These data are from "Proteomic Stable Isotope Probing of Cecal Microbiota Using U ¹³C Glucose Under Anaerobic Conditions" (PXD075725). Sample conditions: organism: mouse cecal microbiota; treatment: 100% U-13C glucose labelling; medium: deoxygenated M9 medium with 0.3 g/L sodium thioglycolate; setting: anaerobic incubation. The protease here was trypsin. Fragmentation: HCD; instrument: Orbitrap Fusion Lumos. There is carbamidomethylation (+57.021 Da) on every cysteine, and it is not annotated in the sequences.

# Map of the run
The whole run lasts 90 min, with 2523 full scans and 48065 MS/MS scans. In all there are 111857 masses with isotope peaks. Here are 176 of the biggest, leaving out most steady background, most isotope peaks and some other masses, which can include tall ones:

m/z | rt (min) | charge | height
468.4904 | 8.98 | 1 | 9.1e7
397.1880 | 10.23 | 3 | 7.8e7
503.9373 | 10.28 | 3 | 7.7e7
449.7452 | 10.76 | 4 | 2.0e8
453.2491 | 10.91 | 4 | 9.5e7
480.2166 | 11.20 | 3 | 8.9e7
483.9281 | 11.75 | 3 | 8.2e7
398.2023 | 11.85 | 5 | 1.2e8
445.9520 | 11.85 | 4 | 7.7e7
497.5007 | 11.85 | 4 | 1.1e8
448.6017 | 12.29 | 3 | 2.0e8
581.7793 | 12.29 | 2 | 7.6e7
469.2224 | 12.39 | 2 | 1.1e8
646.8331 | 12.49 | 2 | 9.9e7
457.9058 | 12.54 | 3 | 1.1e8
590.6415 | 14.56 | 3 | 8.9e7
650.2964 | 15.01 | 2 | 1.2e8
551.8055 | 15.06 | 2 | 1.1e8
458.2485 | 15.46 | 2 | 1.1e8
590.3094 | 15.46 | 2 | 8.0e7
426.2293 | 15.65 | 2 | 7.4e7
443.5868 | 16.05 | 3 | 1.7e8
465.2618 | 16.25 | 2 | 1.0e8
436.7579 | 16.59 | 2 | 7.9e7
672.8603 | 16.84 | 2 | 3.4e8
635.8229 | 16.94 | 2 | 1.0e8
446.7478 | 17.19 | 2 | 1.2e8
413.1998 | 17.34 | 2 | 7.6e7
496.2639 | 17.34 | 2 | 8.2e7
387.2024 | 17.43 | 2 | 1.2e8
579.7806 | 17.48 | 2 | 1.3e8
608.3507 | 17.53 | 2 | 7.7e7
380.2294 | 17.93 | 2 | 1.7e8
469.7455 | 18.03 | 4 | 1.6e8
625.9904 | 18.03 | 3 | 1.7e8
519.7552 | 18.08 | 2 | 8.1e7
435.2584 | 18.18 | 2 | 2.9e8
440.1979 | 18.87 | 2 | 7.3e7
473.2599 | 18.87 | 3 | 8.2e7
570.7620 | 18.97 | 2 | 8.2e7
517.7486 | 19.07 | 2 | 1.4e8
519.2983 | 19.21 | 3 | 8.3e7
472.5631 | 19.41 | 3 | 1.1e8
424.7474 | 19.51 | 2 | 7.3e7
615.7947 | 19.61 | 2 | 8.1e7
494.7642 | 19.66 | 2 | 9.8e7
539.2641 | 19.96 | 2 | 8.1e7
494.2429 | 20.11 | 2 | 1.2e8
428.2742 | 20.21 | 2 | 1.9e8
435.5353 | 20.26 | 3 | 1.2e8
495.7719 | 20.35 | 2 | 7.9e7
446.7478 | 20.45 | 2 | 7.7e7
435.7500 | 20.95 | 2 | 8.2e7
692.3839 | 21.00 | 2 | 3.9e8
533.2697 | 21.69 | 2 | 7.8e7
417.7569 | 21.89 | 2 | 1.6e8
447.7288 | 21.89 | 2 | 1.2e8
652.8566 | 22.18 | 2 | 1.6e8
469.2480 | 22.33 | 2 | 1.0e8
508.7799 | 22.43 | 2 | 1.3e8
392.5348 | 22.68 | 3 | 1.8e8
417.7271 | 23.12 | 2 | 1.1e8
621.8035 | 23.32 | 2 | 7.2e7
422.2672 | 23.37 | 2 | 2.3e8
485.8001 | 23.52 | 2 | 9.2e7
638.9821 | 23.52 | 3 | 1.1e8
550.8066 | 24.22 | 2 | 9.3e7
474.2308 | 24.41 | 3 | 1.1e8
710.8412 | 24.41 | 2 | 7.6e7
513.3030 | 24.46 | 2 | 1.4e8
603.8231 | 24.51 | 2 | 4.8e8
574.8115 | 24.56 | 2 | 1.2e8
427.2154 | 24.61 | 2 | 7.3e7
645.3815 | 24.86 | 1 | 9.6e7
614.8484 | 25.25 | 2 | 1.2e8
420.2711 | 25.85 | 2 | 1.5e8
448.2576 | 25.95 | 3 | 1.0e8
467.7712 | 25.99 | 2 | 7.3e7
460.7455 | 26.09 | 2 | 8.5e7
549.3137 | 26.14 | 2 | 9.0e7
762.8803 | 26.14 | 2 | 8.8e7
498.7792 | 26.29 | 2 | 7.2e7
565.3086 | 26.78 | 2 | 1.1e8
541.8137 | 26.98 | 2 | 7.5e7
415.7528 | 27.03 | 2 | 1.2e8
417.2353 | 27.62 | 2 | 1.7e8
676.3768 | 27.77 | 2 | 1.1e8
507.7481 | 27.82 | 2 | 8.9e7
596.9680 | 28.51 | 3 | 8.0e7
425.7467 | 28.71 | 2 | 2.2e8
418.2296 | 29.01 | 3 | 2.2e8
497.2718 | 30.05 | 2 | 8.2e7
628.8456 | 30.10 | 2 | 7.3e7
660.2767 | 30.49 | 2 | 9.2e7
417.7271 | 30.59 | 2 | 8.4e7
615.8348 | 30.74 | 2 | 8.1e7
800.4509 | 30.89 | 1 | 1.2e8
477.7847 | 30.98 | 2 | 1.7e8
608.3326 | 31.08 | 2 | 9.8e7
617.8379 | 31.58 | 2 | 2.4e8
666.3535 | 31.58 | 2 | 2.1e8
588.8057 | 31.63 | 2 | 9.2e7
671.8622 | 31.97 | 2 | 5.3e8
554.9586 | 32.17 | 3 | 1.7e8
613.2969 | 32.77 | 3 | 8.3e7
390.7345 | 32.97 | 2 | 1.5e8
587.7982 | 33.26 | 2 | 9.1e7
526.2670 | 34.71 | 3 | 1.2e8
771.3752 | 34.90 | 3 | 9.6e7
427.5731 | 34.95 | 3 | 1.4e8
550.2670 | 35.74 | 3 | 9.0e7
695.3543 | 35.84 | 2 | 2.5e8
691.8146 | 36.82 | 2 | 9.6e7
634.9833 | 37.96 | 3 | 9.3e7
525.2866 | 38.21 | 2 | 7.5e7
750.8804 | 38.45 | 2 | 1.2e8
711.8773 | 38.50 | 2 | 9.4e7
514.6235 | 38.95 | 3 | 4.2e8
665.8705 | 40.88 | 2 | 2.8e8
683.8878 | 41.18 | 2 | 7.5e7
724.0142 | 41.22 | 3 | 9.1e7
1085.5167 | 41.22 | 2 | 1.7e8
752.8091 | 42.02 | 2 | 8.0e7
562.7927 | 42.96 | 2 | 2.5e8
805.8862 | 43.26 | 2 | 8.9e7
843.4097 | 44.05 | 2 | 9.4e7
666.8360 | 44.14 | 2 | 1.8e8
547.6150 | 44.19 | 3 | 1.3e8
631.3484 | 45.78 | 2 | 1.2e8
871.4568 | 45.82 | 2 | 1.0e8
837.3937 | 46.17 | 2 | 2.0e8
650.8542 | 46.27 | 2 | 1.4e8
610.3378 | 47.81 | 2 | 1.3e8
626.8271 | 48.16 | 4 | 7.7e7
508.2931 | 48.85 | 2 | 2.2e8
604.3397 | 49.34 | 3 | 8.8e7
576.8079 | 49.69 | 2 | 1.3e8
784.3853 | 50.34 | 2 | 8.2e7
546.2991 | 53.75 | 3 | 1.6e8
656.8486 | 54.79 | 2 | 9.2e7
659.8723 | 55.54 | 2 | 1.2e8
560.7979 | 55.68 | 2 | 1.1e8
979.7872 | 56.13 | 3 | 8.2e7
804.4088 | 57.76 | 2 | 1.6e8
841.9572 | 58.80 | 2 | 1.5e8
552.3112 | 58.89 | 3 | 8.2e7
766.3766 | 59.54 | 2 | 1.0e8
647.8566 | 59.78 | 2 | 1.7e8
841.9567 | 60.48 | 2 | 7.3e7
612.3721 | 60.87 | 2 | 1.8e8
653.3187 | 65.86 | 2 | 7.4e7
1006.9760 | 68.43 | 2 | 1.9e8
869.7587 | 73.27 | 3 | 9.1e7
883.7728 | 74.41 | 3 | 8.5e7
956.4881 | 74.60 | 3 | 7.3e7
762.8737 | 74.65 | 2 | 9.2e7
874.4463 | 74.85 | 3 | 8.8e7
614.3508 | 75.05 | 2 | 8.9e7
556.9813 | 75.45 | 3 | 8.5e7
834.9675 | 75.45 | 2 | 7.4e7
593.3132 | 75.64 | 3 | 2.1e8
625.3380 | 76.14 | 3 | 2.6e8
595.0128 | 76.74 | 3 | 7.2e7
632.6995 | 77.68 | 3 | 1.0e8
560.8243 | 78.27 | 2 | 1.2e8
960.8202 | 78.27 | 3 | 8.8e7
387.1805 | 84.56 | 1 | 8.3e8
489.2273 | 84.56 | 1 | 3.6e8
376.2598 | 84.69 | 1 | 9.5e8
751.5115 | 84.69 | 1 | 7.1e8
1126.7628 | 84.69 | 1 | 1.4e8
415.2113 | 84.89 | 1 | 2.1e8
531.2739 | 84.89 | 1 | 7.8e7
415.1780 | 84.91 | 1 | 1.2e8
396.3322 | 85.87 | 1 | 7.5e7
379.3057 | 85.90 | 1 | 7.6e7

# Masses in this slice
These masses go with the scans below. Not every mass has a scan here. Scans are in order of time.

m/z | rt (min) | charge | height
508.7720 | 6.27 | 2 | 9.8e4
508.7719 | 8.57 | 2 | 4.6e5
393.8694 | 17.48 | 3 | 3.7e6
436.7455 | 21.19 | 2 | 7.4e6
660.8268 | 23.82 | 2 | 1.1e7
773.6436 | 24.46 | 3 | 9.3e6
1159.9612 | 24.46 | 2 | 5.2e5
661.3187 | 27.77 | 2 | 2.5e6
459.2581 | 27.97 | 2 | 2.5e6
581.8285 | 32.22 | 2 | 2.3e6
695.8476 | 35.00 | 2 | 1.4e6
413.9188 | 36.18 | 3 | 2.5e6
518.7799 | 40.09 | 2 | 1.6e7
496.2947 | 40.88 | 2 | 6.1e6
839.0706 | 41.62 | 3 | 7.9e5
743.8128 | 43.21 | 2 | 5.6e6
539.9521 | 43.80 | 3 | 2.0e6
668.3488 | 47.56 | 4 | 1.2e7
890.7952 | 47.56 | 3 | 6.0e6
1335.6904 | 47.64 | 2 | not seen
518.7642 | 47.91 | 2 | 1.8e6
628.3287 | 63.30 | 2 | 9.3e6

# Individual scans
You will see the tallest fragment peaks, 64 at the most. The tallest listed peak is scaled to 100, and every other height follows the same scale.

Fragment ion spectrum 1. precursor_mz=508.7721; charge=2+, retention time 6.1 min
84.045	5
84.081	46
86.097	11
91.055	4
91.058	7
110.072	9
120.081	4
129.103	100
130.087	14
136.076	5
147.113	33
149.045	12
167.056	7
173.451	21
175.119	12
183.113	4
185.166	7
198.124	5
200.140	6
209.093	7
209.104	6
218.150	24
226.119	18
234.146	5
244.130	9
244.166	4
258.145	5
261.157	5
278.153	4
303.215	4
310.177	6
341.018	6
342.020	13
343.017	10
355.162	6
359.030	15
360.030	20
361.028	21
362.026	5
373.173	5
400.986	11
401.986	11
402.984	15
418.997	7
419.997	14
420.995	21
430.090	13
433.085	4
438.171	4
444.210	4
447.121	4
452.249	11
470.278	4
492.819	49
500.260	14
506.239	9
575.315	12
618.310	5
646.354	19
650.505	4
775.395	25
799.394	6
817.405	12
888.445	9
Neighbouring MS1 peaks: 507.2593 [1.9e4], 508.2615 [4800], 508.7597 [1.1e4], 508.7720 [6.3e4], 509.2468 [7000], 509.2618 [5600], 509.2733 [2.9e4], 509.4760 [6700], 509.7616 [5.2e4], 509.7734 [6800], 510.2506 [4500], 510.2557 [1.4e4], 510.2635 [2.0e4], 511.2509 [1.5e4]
Candidate peptides: {"KAAQAAEEAK": "firm"}
Peaks accounted for: 147.113: y1, 218.150: y2, 618.310: y6, 817.405: y8, 888.445: y9, 200.140: b2, 470.278: b5, 799.394: b8, 129.103: y1-H2O, 130.087: y1-NH3, 183.113: b2-NH3, 500.260: parent-NH3^2+, 84.045: imm(E-H2O), 84.081: imm(K-NH3)

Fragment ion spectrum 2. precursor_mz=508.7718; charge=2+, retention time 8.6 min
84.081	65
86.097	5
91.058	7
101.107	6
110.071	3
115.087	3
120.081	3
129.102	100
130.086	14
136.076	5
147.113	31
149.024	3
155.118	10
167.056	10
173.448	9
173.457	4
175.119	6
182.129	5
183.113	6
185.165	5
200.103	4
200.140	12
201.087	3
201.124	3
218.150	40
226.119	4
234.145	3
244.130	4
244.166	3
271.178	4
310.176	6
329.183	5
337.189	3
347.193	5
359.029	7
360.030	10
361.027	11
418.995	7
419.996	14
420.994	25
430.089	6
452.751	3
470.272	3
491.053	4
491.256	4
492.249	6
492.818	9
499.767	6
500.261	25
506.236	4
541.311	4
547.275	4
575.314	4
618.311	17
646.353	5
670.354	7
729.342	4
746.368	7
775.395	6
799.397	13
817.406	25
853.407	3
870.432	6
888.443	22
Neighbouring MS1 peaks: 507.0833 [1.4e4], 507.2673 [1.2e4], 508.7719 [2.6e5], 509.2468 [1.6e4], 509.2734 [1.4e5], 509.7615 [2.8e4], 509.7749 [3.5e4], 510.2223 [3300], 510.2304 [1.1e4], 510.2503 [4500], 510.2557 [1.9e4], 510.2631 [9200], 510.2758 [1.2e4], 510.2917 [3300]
Same precursor as scan 1, but 3 min later. Recurring here: scan 1's b2, b5, b8, y1, y2, y6, y8 and y9.
Candidate peptides: {"KAAQAAEEAK": "firm"}
Peaks accounted for: 147.113: y1, 218.150: y2, 347.193: y3, 547.275: y5, 618.311: y6, 746.368: y7, 817.406: y8, 888.443: y9, 200.140: b2, 271.178: b3, 470.272: b5, 541.311: b6, 670.354: b7, 799.397: b8, 870.432: b9, 129.102: y1-H2O, 130.086: y1-NH3, 201.124: y2-NH3, 329.183: y3-H2O, 729.342: y7-NH3, 182.129: b2-H2O, 183.113: b2-NH3, 853.407: b9-NH3, 101.107: a1, 499.767: parent-H2O^2+, 500.261: parent-NH3^2+, 200.103: internal AQ, 201.087: internal AE, 84.081: imm(K-NH3)

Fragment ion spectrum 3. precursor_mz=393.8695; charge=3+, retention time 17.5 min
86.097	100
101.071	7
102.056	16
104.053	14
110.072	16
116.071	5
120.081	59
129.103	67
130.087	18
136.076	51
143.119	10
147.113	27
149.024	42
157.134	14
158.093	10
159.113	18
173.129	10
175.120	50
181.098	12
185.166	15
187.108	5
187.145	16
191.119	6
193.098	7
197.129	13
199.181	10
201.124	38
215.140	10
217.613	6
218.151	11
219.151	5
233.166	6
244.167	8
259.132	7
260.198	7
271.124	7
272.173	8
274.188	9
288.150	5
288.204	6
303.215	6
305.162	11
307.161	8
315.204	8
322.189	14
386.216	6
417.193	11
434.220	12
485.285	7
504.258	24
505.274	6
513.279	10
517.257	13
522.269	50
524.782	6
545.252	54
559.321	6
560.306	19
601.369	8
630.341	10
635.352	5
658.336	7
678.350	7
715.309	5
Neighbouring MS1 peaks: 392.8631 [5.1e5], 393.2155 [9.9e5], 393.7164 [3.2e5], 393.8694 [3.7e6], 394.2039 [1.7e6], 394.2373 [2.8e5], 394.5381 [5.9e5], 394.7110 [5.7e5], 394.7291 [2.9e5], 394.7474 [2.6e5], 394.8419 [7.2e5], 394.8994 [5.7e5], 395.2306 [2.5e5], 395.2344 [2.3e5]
Candidate peptides: {"MEQRLAEFR": "fair"}
Peaks accounted for: 175.120: y1, 322.189: y2, 522.269: y4, 635.352: y5, 524.782: y8^2+, 545.252: b4, 658.336: b5, 158.093: y1-NH3, 305.162: y2-NH3, 504.258: y4-H2O, 517.257: a4, 630.341: a5, 86.097: imm(L/I), 101.071: imm(Q), 102.056: imm(E), 104.053: imm(M), 120.081: imm(F)

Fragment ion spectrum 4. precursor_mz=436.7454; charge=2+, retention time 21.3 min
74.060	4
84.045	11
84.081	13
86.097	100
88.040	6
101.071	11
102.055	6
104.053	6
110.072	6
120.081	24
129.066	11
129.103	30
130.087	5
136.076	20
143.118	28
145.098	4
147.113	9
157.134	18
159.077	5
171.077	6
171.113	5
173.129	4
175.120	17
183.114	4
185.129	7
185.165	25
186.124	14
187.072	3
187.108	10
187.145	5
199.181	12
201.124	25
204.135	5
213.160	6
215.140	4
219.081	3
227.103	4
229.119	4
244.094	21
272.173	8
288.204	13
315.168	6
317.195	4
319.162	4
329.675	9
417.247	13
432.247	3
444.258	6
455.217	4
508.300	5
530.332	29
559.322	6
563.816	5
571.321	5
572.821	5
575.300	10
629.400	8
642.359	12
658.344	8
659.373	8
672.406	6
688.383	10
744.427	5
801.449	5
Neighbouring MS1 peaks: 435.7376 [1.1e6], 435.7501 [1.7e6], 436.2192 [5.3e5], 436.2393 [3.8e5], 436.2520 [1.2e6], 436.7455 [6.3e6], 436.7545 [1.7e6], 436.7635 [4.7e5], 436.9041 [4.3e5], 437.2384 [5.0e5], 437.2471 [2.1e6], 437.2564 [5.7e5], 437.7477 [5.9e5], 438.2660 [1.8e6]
Candidate peptides: {"AGDVIEIR": "firm"}
Peaks accounted for: 175.120: y1, 288.204: y2, 417.247: y3, 530.332: y4, 629.400: y5, 744.427: y6, 801.449: y7, 129.066: b2, 244.094: b3, 101.071: a2, 84.045: imm(E-H2O), 86.097: imm(L/I), 88.040: imm(D), 102.055: imm(E)

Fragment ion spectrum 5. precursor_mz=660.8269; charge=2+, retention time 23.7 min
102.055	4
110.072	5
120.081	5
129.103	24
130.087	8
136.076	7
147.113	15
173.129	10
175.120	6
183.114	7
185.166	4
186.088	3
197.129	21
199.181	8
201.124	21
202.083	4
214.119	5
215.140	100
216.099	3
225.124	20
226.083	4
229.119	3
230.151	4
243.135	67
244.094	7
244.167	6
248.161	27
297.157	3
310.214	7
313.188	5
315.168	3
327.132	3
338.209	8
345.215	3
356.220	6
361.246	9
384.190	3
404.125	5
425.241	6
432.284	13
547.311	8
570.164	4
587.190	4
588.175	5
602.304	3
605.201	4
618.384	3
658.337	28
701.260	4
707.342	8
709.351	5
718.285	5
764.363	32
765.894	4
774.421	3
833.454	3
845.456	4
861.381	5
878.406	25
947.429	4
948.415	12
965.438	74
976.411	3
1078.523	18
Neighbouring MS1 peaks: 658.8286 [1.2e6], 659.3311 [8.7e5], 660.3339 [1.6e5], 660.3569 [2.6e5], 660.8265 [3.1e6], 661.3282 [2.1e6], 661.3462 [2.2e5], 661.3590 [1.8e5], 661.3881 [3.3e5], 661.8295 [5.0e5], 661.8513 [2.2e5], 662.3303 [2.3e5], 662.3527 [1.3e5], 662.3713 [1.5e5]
Candidate peptides: {"ELISNGCDAITK": "firm"}
Peaks accounted for: 147.113: y1, 248.161: y2, 361.246: y3, 432.284: y4, 547.311: y5, 707.342: y6, 764.363: y7, 878.406: y8, 965.438: y9, 1078.523: y10, 243.135: b2, 356.220: b3, 129.103: y1-H2O, 130.087: y1-NH3, 230.151: y2-H2O, 861.381: y8-NH3, 947.429: y9-H2O, 948.415: y9-NH3, 225.124: b2-H2O, 338.209: b3-H2O, 425.241: b4-H2O, 102.055: a1, 215.140: a2, 173.129: internal IS-CO, 183.114: internal IS-H2O, 201.124: internal IS, 202.083: internal SN, 297.157: internal ISN-H2O, 315.168: internal ISN, 404.125: internal GCDA

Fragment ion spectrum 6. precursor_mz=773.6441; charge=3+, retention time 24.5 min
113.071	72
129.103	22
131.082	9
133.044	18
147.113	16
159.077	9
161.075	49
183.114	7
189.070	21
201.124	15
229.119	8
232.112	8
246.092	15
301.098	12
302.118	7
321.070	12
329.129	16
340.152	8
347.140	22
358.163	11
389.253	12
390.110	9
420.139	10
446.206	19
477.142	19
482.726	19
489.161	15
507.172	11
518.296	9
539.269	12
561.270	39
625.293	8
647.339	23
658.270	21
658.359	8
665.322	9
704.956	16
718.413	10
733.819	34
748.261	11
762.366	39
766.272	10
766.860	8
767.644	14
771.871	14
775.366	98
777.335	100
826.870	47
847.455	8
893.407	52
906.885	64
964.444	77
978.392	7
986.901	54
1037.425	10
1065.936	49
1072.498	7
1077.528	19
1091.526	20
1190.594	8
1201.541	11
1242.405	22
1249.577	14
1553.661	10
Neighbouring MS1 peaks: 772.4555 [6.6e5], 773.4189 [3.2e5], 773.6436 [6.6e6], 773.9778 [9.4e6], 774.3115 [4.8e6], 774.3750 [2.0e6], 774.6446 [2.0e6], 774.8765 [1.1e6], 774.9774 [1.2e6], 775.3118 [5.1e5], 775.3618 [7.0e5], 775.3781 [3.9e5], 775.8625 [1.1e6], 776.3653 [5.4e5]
Candidate peptides: {"GMGTCCVSGCGDIAMDEENKK": "firm"}
Peaks accounted for: 147.113: y1, 389.253: y3, 518.296: y4, 647.339: y5, 762.366: y6, 893.407: y7, 964.444: y8, 482.726: y8^2+, 1077.528: y9, 539.269: y9^2+, 1249.577: y11, 625.293: y11^2+, 733.819: y13^2+, 1553.661: y14, 777.335: y14^2+, 826.870: y15^2+, 906.885: y16^2+, 986.901: y17^2+, 1037.425: y18^2+, 1065.936: y19^2+, 189.070: b2, 246.092: b3, 347.140: b4, 507.172: b5, 766.272: b7, 1242.405: b12, 129.103: y1-H2O, 978.392: y17-NH3^2+, 329.129: b4-H2O, 489.161: b5-H2O, 748.261: b7-H2O, 161.075: a2, 767.644: parent-H2O^3+, 131.082: internal GT-CO, 159.077: internal GT, 201.124: internal DI-CO, 229.119: internal DI, 321.070: internal CC, 390.110: internal GCGD, 420.139: internal CCV, 133.044: imm(C(cam))

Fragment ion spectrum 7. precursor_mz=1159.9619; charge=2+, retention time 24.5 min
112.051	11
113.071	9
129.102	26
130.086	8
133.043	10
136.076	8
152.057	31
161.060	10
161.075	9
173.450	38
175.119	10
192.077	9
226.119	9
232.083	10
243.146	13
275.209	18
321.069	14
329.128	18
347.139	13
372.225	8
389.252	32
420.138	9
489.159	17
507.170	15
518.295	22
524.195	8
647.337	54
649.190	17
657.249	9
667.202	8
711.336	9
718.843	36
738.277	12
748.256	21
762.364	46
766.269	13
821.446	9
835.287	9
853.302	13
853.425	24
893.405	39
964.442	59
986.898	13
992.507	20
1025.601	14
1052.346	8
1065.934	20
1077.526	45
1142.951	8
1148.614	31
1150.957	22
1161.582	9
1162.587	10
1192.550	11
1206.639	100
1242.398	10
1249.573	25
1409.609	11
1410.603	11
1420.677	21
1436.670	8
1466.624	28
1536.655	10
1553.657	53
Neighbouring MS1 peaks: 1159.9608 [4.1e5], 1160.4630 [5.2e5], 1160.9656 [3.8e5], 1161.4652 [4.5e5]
The same neutral mass as scan 6, at another charge and at about the same time. Shared peaks include that scan's y6, y7, y8, y9, y11, y14, y17^2+ and y19^2+.
Candidate peptides: {"GMGTCCVSGCGDIAMDEENKK": "firm"}
Peaks accounted for: 275.209: y2, 389.252: y3, 518.295: y4, 647.337: y5, 762.364: y6, 893.405: y7, 964.442: y8, 1077.526: y9, 1192.550: y10, 1249.573: y11, 1409.609: y12, 1466.624: y13, 1553.657: y14, 986.898: y17^2+, 1065.934: y19^2+, 347.139: b4, 507.170: b5, 667.202: b6, 766.269: b7, 853.302: b8, 1242.398: b12, 129.102: y1-H2O, 130.086: y1-NH3, 372.225: y3-NH3, 329.128: b4-H2O, 489.159: b5-H2O, 649.190: b6-H2O, 748.256: b7-H2O, 835.287: b8-H2O, 1052.346: b10-H2O, 161.075: a2, 738.277: a7, 1150.957: parent-H2O^2+, 243.146: internal NK, 321.069: internal CC, 420.138: internal CCV, 133.043: imm(C(cam)), 1410.603: y12 13C

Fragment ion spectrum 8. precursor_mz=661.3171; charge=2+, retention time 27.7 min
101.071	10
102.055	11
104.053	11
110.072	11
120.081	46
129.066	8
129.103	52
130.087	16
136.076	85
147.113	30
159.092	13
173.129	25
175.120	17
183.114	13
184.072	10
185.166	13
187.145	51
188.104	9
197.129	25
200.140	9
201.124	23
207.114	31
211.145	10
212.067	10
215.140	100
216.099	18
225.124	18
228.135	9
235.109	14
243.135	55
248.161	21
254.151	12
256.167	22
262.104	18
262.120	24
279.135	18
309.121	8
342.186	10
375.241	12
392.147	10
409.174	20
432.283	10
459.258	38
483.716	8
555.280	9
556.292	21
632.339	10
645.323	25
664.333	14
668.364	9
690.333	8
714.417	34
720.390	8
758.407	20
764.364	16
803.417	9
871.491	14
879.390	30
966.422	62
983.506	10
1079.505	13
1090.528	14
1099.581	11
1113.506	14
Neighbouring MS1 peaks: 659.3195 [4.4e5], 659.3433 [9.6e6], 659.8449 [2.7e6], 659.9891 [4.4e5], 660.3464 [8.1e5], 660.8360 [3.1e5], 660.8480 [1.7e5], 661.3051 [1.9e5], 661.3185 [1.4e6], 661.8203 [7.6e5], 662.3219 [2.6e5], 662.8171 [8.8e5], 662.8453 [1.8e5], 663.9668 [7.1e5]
Relative to scan 5, this peptide measures about 0.98 Da heavier. The peaks in common include that scan's b2, y1, y2, y4 and y7. Shifted by that mass: scan 5's y8 to 879.390, y9 to 966.422, y10 to 1079.505.
Candidate peptides: {"ELISN[+0.9840]GCDAITK": "firm"}
Peaks accounted for: 147.113: y1, 248.161: y2, 432.283: y4, 764.364: y7, 879.390: y8, 966.422: y9, 483.716: y9^2+, 1079.505: y10, 243.135: b2, 129.103: y1-H2O, 130.087: y1-NH3, 225.124: b2-H2O, 102.055: a1, 215.140: a2

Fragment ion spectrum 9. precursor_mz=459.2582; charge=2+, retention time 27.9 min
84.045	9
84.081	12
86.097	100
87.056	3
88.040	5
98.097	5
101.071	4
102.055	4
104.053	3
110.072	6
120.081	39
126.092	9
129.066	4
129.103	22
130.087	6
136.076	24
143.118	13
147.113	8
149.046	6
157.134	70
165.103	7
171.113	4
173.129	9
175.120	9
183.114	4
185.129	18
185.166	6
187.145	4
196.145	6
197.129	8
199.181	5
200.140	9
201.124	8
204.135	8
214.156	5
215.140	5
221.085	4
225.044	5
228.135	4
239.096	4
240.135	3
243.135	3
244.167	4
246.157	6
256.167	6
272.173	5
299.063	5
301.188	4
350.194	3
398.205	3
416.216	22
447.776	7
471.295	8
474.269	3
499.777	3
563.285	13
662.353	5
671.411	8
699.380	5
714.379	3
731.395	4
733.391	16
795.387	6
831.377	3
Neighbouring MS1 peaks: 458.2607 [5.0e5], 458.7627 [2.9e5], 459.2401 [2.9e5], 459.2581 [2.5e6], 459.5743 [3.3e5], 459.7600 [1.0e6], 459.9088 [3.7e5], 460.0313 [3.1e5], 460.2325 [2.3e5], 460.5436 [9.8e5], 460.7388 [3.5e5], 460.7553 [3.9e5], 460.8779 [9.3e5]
Candidate peptides: {"AIAVFPDGK": "firm"}
Peaks accounted for: 147.113: y1, 204.135: y2, 416.216: y4, 563.285: y5, 662.353: y6, 733.391: y7, 185.129: b2, 256.167: b3, 714.379: b7, 129.103: y1-H2O, 130.087: y1-NH3, 398.205: y4-H2O, 157.134: a2, 143.118: internal AV-CO, 171.113: internal AV, 84.081: imm(K-NH3), 86.097: imm(L/I), 88.040: imm(D), 120.081: imm(F)

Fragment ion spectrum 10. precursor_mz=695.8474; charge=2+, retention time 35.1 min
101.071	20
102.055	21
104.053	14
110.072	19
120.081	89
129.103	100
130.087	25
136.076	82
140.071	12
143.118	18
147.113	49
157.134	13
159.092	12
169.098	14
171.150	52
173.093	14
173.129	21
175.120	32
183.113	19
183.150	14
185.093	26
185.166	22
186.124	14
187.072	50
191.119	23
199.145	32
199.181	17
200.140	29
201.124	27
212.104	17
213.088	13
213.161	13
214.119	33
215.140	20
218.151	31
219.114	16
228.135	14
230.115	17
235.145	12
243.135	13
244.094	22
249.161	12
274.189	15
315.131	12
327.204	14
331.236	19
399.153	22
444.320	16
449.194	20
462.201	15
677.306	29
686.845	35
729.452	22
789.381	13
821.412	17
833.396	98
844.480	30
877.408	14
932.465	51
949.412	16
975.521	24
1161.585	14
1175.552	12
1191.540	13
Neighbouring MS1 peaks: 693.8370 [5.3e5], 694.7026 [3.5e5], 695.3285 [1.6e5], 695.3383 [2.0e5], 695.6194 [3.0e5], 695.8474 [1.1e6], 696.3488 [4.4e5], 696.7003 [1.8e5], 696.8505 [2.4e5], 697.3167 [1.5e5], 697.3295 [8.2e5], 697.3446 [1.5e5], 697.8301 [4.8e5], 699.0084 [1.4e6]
Candidate peptides: {"QTGEMDGEVLLAK": "firm"}
Peaks accounted for: 147.113: y1, 218.151: y2, 331.236: y3, 444.320: y4, 729.452: y7, 844.480: y8, 975.521: y9, 1161.585: y11, 230.115: b2, 129.103: y1-H2O, 130.087: y1-NH3, 200.140: y2-H2O, 201.124: y2-NH3, 212.104: b2-H2O, 213.088: b2-NH3, 399.153: b4-NH3, 101.071: a1, 686.845: parent-H2O^2+, 102.055: imm(E), 104.053: imm(M)

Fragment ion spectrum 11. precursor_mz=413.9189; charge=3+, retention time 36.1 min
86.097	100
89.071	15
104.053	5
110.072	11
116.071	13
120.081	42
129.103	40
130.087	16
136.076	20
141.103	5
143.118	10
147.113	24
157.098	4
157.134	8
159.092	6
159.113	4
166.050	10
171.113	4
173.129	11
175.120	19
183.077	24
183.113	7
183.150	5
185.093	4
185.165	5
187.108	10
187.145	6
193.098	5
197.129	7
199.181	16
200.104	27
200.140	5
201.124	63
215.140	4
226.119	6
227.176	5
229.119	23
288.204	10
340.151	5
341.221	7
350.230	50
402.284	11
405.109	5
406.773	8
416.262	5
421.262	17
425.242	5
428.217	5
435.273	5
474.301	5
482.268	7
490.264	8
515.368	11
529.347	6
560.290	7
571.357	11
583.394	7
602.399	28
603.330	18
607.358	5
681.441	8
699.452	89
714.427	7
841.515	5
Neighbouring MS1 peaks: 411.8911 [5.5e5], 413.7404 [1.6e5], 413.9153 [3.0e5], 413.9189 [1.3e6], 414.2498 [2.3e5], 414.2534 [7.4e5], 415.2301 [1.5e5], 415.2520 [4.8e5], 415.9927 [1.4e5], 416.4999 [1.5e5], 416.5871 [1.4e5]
Candidate peptides: {"AQLDIPSIVRK": "firm"}
Peaks accounted for: 147.113: y1, 402.284: y3, 515.368: y4, 602.399: y5, 699.452: y6, 350.230: y6^2+, 406.773: y7^2+, 200.104: b2, 428.217: b4, 129.103: y1-H2O, 130.087: y1-NH3, 681.441: y6-H2O, 341.221: y6-H2O^2+, 183.077: b2-NH3, 157.098: internal PS-CO, 173.129: internal SI-CO, 183.113: internal SI-H2O, 185.093: internal PS, 201.124: internal SI, 229.119: internal LD, 86.097: imm(L/I)

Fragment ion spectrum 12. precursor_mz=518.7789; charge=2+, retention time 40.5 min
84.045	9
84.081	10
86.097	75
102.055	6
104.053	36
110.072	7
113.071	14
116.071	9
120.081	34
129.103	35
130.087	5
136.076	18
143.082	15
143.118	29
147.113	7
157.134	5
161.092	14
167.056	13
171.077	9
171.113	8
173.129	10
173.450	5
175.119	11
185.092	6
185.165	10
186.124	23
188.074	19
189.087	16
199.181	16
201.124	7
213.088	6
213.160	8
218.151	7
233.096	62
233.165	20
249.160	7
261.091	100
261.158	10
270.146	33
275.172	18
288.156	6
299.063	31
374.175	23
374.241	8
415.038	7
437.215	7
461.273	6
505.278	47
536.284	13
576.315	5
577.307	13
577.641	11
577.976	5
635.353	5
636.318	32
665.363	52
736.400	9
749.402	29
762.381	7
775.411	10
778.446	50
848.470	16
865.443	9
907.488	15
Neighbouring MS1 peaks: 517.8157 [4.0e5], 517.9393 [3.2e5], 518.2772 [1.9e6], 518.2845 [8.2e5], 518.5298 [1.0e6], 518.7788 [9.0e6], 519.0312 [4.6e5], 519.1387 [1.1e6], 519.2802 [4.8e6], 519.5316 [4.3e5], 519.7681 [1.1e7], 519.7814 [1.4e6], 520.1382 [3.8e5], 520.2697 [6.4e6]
Candidate peptides: {"STVLMPFGGK": "firm"}
Peaks accounted for: 147.113: y1, 261.158: y3, 505.278: y5, 636.318: y6, 749.402: y7, 848.470: y8, 189.087: b2, 288.156: b3, 129.103: y1-H2O, 130.087: y1-NH3, 186.124: y2-H2O, 171.077: b2-H2O, 270.146: b3-H2O, 161.092: a2, 84.081: imm(K-NH3), 86.097: imm(L/I), 104.053: imm(M), 120.081: imm(F)

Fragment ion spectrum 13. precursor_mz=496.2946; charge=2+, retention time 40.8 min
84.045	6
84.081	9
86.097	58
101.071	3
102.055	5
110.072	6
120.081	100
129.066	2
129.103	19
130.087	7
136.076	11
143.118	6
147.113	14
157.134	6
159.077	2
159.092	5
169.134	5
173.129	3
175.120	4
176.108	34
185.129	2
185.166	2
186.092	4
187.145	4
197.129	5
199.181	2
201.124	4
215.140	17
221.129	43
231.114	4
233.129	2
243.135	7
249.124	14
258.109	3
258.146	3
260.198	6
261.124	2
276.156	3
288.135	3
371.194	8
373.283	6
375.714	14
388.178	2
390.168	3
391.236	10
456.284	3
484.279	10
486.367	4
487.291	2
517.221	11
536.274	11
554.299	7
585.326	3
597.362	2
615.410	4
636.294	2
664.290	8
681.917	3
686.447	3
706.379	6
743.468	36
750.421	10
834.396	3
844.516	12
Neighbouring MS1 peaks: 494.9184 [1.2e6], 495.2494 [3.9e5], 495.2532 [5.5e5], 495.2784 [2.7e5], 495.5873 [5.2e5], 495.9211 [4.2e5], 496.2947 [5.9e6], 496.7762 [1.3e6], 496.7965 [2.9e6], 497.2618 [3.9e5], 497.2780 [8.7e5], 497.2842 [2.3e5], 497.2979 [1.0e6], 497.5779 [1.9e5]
Candidate peptides: {"FTGAEILIK": "firm"}
Peaks accounted for: 147.113: y1, 260.198: y2, 373.283: y3, 486.367: y4, 615.410: y5, 686.447: y6, 743.468: y7, 844.516: y8, 249.124: b2, 129.103: y1-H2O, 130.087: y1-NH3, 231.114: b2-H2O, 288.135: b3-H2O, 221.129: a2, 487.291: parent-H2O^2+, 101.071: internal GA-CO, 129.066: internal GA, 159.077: internal TG, 215.140: internal EI-CO, 243.135: internal EI, 258.109: internal GAE, 371.194: internal GAEI, 84.045: imm(E-H2O), 84.081: imm(K-NH3), 86.097: imm(L/I), 102.055: imm(E), 120.081: imm(F)
Probably co-isolated: RACEFLGLPYEK (3+), giving 276.156: y2, 388.178: b3, 517.221: b4, 536.274: y4, 664.290: b5, 706.379: y6, 834.396: b7

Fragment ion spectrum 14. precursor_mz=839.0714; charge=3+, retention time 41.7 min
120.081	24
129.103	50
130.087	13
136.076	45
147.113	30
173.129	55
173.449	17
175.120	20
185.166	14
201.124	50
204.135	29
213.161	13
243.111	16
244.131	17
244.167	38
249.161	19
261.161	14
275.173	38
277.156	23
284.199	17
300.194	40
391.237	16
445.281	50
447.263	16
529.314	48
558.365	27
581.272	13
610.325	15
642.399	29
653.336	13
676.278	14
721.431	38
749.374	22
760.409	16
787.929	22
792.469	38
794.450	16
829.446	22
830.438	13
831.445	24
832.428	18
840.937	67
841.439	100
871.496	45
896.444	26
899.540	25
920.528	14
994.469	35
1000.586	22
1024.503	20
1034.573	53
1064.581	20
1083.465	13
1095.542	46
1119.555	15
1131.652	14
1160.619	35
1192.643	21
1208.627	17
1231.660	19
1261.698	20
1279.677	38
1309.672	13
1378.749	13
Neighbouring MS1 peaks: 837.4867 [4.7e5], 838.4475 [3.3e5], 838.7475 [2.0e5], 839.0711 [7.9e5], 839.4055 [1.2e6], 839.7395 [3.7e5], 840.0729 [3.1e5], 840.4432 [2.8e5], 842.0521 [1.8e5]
Candidate peptides: {"SIDHGAMENQGNGGINQAYIGLAGK": "firm"}
Peaks accounted for: 147.113: y1, 204.135: y2, 275.173: y3, 445.281: y5, 558.365: y6, 721.431: y7, 792.469: y8, 920.528: y9, 1034.573: y10, 1261.698: y13, 201.124: b2, 581.272: b6, 1083.465: b10, 129.103: y1-H2O, 130.087: y1-NH3, 676.278: b14-NH3^2+, 173.129: a2, 284.199: internal IGL, 447.263: internal YIGL, 136.076: imm(Y)

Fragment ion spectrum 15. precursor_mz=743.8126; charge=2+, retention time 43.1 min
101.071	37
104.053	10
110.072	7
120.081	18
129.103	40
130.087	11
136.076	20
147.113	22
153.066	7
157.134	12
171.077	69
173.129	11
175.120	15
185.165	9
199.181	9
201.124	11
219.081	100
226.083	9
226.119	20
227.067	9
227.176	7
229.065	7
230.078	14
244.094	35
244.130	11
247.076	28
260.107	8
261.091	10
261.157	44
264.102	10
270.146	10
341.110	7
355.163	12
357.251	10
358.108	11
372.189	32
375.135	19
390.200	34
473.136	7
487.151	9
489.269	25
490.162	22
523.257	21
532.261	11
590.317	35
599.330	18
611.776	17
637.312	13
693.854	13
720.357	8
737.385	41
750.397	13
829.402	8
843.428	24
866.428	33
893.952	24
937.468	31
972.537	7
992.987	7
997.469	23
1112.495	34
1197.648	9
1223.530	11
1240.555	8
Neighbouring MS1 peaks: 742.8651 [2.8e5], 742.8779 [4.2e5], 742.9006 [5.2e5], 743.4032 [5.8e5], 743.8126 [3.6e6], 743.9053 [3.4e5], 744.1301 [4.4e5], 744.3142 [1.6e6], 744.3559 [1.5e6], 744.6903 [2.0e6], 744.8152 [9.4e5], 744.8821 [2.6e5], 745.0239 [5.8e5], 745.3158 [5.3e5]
Candidate peptides: {"DMQDMEFTVENK": "firm"}
Peaks accounted for: 147.113: y1, 261.157: y2, 390.200: y3, 489.269: y4, 590.317: y5, 737.385: y6, 866.428: y7, 997.469: y8, 1112.495: y9, 1240.555: y10, 247.076: b2, 375.135: b3, 490.162: b4, 129.103: y1-H2O, 130.087: y1-NH3, 244.130: y2-NH3, 372.189: y3-H2O, 720.357: y6-NH3, 1223.530: y10-NH3, 611.776: y10-H2O^2+, 229.065: b2-H2O, 358.108: b3-NH3, 473.136: b4-NH3, 219.081: a2, 173.129: internal TV-CO, 201.124: internal TV, 244.094: internal QD, 260.107: internal MQ, 261.091: internal ME, 101.071: imm(Q), 104.053: imm(M), 120.081: imm(F)

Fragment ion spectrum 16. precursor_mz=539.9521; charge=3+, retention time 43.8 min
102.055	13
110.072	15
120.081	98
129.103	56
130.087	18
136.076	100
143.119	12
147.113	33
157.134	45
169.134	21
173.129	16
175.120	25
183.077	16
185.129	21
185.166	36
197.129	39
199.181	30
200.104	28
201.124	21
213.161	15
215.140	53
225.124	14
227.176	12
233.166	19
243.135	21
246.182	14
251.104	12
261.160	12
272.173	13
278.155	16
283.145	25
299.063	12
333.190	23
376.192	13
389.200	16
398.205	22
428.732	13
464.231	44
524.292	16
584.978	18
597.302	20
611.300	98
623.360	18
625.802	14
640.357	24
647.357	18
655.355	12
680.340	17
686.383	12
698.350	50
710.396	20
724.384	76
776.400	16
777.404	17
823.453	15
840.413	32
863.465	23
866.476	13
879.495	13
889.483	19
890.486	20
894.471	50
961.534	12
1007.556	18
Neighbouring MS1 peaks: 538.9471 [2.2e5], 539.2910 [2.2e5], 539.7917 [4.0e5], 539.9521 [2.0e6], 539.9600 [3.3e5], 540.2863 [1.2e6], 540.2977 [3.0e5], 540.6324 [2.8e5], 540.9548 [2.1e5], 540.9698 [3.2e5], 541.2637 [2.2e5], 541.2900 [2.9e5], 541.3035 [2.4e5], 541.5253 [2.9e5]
Candidate peptides: {"LRDPDTPVIFMSAR": "firm"}
Peaks accounted for: 175.120: y1, 333.190: y3, 464.231: y4, 611.300: y5, 724.384: y6, 823.453: y7, 597.302: b5, 698.350: b6, 398.205: b7^2+, 894.471: b8, 1007.556: b9, 680.340: b6-H2O, 389.200: b7-H2O^2+, 866.476: a8, 120.081: imm(F)

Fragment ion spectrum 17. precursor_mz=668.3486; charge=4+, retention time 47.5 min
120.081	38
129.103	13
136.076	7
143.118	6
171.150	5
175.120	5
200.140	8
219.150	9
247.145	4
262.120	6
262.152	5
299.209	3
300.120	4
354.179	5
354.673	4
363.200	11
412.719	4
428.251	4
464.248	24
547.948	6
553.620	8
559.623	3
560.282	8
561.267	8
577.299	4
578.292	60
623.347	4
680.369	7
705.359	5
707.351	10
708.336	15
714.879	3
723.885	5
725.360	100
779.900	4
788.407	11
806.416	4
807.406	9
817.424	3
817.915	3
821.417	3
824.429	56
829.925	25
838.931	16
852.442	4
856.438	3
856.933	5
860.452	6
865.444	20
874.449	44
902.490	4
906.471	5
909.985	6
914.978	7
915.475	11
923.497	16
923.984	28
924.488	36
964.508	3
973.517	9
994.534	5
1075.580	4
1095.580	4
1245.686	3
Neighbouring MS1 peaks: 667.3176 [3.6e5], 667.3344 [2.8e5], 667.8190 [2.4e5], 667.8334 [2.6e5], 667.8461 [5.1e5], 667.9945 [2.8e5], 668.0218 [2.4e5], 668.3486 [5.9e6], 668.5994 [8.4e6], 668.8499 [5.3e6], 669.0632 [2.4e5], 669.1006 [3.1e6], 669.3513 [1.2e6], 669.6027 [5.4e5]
Candidate peptides: {"AKVENYKELGLNSETAVVFNTTSR": "firm"}
Peaks accounted for: 175.120: y1, 262.152: y2, 363.200: y3, 464.248: y4, 578.292: y5, 725.360: y6, 824.429: y7, 412.719: y7^2+, 923.497: y8, 994.534: y9, 1095.580: y10, 200.140: b2, 299.209: b3, 428.251: b4, 705.359: b6, 1075.580: b9, 1245.686: b11, 623.347: b11^2+, 680.369: b12^2+, 723.885: b13^2+, 788.407: b14^2+, 838.931: b15^2+, 559.623: b15^3+, 874.449: b16^2+, 923.984: b17^2+, 973.517: b18^2+, 560.282: y5-H2O, 561.267: y5-NH3, 707.351: y6-H2O, 708.336: y6-NH3, 354.179: y6-H2O^2+, 354.673: y6-NH3^2+, 806.416: y7-H2O, 807.406: y7-NH3, 906.471: y8-NH3, 714.879: b13-H2O^2+, 779.900: b14-NH3^2+, 829.925: b15-H2O^2+, 865.444: b16-H2O^2+, 914.978: b17-H2O^2+, 915.475: b17-NH3^2+, 964.508: b18-H2O^2+, 219.150: internal VF-CO, 247.145: internal VF, 262.120: internal FN, 120.081: imm(F), 136.076: imm(Y), 924.488: b17^2+ 13C

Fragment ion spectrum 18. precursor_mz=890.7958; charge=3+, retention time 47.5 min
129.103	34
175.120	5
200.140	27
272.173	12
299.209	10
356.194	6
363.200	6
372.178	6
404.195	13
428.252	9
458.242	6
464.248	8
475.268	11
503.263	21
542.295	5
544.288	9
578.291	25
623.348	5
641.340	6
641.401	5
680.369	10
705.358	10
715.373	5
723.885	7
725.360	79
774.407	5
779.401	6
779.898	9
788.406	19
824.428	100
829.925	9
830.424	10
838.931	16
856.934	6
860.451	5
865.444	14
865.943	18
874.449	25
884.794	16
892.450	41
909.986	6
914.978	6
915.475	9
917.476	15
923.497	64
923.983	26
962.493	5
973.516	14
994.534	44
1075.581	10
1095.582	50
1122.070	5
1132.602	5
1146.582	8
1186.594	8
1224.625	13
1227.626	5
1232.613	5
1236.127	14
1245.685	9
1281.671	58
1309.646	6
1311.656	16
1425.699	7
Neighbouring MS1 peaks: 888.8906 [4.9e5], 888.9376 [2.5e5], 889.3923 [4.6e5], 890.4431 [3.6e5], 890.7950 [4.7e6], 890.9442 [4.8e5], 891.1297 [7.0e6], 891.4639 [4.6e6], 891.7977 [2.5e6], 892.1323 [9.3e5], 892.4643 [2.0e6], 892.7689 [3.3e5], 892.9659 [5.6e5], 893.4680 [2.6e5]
Same neutral mass as scan 17, at another charge and at about the same time. The peaks in common include that scan's y3, y4, y5, y6, y7, y8, y9 and y10.
Candidate peptides: {"AKVENYKELGLNSETAVVFNTTSR": "firm"}
Peaks accounted for: 175.120: y1, 363.200: y3, 464.248: y4, 578.291: y5, 725.360: y6, 824.428: y7, 923.497: y8, 994.534: y9, 1095.582: y10, 1224.625: y11, 1311.656: y12, 1425.699: y13, 1122.070: y20^2+, 1186.594: y21^2+, 1236.127: y22^2+, 200.140: b2, 299.209: b3, 428.252: b4, 542.295: b5, 705.358: b6, 962.493: b8, 1075.581: b9, 1132.602: b10, 1245.685: b11, 623.348: b11^2+, 680.369: b12^2+, 723.885: b13^2+, 788.406: b14^2+, 838.931: b15^2+, 874.449: b16^2+, 923.983: b17^2+, 973.516: b18^2+, 1227.626: y22-NH3^2+, 715.373: b13-NH3^2+, 779.401: b14-H2O^2+, 779.898: b14-NH3^2+, 829.925: b15-H2O^2+, 830.424: b15-NH3^2+, 865.444: b16-H2O^2+, 865.943: b16-NH3^2+, 914.978: b17-H2O^2+, 915.475: b17-NH3^2+, 884.794: parent-H2O^3+
Probably co-isolated: ELEVYGTAPGDYPLQK (2+), giving 372.178: b3, 917.476: y8, 1146.582: y11, 1309.646: y12

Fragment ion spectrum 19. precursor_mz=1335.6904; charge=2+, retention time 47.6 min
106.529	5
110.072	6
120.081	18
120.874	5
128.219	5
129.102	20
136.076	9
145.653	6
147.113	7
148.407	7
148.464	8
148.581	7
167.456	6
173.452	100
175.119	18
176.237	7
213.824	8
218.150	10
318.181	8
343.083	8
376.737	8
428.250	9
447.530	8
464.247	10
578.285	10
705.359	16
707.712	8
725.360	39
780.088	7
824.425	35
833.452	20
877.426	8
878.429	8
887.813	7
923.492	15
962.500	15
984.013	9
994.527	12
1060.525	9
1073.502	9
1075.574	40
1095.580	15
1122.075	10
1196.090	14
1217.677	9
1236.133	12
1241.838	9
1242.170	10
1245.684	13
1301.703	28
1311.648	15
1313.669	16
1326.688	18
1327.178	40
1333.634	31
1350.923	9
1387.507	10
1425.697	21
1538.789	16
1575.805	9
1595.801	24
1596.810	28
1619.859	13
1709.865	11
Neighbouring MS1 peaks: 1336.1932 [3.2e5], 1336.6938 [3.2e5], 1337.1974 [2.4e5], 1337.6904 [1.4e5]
Same neutral mass as scan 18, at another charge and at about the same time. Shared peaks include that scan's y7, y8, y9, y10, y12, y13, y20^2+ and y22^2+.
Candidate peptides: {"AKVENYKELGLNSETAVVFNTTSR": "firm"}
Peaks accounted for: 175.119: y1, 464.247: y4, 578.285: y5, 725.360: y6, 824.425: y7, 923.492: y8, 994.527: y9, 1095.580: y10, 1311.648: y12, 1425.697: y13, 1538.789: y14, 1595.801: y15, 1122.075: y20^2+, 1236.133: y22^2+, 428.250: b4, 705.359: b6, 833.452: b7, 962.500: b8, 1075.574: b9, 1245.684: b11, 1575.805: b14, 1326.688: parent-H2O^2+, 1327.178: parent-NH3^2+, 120.081: imm(F), 136.076: imm(Y), 1596.810: y15 13C

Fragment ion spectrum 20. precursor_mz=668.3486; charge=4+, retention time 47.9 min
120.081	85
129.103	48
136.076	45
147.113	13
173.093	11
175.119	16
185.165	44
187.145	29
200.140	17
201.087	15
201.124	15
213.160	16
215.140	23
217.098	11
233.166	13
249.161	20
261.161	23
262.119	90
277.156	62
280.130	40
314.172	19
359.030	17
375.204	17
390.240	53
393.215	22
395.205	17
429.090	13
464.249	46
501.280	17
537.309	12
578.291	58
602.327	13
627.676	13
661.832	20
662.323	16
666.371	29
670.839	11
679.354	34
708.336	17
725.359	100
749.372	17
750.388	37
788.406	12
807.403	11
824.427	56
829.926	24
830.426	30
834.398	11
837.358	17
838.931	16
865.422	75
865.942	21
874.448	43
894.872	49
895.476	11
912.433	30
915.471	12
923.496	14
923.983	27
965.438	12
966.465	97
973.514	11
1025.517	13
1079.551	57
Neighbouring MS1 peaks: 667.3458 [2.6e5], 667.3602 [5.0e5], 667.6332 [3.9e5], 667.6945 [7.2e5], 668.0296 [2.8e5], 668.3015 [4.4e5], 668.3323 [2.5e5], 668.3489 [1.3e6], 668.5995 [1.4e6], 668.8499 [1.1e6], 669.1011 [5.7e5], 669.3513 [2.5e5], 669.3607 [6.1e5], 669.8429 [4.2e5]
Same precursor as scan 17 and at about the same time. Shared peaks include scan 17's b17^2+, b18^2+, y1, y4, y5, y6, y7 and y8.
Candidate peptides: {"AKVENYKELGLNSETAVVFNTTSR": "good"}
Peaks accounted for: 175.119: y1, 464.249: y4, 578.291: y5, 725.359: y6, 824.427: y7, 923.496: y8, 200.140: b2, 788.406: b14^2+, 838.931: b15^2+, 874.448: b16^2+, 923.983: b17^2+, 973.514: b18^2+, 708.336: y6-NH3, 807.403: y7-NH3, 829.926: b15-H2O^2+, 865.942: b16-NH3^2+, 915.471: b17-NH3^2+, 120.081: imm(F), 136.076: imm(Y), 830.426: b15-H2O^2+ 13C

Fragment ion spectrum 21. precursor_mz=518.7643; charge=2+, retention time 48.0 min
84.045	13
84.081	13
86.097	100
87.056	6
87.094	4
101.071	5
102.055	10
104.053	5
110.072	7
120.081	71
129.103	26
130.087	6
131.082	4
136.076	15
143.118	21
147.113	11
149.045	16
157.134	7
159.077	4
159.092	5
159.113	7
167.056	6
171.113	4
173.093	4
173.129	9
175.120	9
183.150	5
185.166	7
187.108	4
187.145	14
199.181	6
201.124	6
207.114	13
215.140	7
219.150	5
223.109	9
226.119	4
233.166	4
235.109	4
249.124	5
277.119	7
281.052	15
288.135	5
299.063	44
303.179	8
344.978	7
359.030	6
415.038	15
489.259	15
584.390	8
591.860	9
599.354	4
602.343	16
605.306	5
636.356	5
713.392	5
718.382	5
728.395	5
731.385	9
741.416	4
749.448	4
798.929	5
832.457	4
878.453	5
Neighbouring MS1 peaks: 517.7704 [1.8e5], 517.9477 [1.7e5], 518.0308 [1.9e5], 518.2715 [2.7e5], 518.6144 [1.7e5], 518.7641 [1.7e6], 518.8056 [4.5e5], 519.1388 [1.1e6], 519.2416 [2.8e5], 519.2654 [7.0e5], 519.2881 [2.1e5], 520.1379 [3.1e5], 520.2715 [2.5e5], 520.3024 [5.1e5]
Candidate peptides: {"ASFELWGAR": "firm"}
Peaks accounted for: 175.120: y1, 303.179: y3, 489.259: y4, 602.343: y5, 731.385: y6, 878.453: y7, 159.077: b2, 288.135: b3-H2O, 131.082: a2, 84.045: imm(E-H2O), 86.097: imm(L/I), 102.055: imm(E), 120.081: imm(F), 159.092: imm(W)

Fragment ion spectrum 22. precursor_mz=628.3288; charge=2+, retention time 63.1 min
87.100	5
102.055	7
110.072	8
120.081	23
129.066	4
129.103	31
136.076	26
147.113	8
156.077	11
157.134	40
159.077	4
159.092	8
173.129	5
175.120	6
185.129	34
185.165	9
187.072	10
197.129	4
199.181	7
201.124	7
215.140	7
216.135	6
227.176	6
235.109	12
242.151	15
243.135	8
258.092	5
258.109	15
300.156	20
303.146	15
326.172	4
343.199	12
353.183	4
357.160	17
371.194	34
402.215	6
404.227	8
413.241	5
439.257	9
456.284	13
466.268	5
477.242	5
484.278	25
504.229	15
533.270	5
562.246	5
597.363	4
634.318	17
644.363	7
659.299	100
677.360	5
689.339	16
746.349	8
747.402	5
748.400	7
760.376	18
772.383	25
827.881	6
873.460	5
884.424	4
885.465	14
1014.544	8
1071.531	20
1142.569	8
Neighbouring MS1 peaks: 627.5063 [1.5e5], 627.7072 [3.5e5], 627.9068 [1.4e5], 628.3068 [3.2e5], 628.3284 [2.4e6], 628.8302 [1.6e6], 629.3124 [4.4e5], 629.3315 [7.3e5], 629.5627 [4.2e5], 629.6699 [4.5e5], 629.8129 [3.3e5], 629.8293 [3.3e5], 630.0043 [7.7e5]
Candidate peptides: {"IAGELLPCVFH": "firm"}
Peaks accounted for: 156.077: y1, 303.146: y2, 402.215: y3, 562.246: y4, 659.299: y5, 772.383: y6, 885.465: y7, 1071.531: y9, 1142.569: y10, 185.129: b2, 242.151: b3, 371.194: b4, 484.278: b5, 597.363: b6, 353.183: b4-H2O, 466.268: b5-H2O, 157.134: a2, 343.199: a4, 456.284: a5, 129.066: internal AG, 159.077: internal GE-CO, 187.072: internal GE, 199.181: internal LL-CO, 215.140: internal EL-CO, 227.176: internal LL, 243.135: internal EL, 258.092: internal PC, 258.109: internal AGE, 300.156: internal GEL, 357.160: internal PCV, 413.241: internal GELL, 504.229: internal PCVF, 102.055: imm(E), 110.072: imm(H), 120.081: imm(F)

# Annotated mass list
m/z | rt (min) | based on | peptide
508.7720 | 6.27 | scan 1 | KAAQAAEEAK
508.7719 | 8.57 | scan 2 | KAAQAAEEAK
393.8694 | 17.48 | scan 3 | MEQRLAEFR (uncertain)
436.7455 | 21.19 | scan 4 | AGDVIEIR
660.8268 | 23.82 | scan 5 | ELISNGCDAITK
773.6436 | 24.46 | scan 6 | GMGTCCVSGCGDIAMDEENKK
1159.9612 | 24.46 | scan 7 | GMGTCCVSGCGDIAMDEENKK
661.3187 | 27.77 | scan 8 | ELISN[+0.9840]GCDAITK
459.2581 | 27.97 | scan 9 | AIAVFPDGK
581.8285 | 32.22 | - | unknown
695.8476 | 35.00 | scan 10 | QTGEMDGEVLLAK
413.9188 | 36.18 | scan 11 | AQLDIPSIVRK
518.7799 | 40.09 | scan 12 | STVLMPFGGK
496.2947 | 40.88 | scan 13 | FTGAEILIK
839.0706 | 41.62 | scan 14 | SIDHGAMENQGNGGINQAYIGLAGK
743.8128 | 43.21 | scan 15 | DMQDMEFTVENK
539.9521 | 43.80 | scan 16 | LRDPDTPVIFMSAR
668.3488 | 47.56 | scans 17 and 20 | AKVENYKELGLNSETAVVFNTTSR
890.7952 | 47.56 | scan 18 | AKVENYKELGLNSETAVVFNTTSR
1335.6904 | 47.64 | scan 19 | AKVENYKELGLNSETAVVFNTTSR
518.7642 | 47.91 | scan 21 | ASFELWGAR
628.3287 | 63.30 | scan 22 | IAGELLPCVFH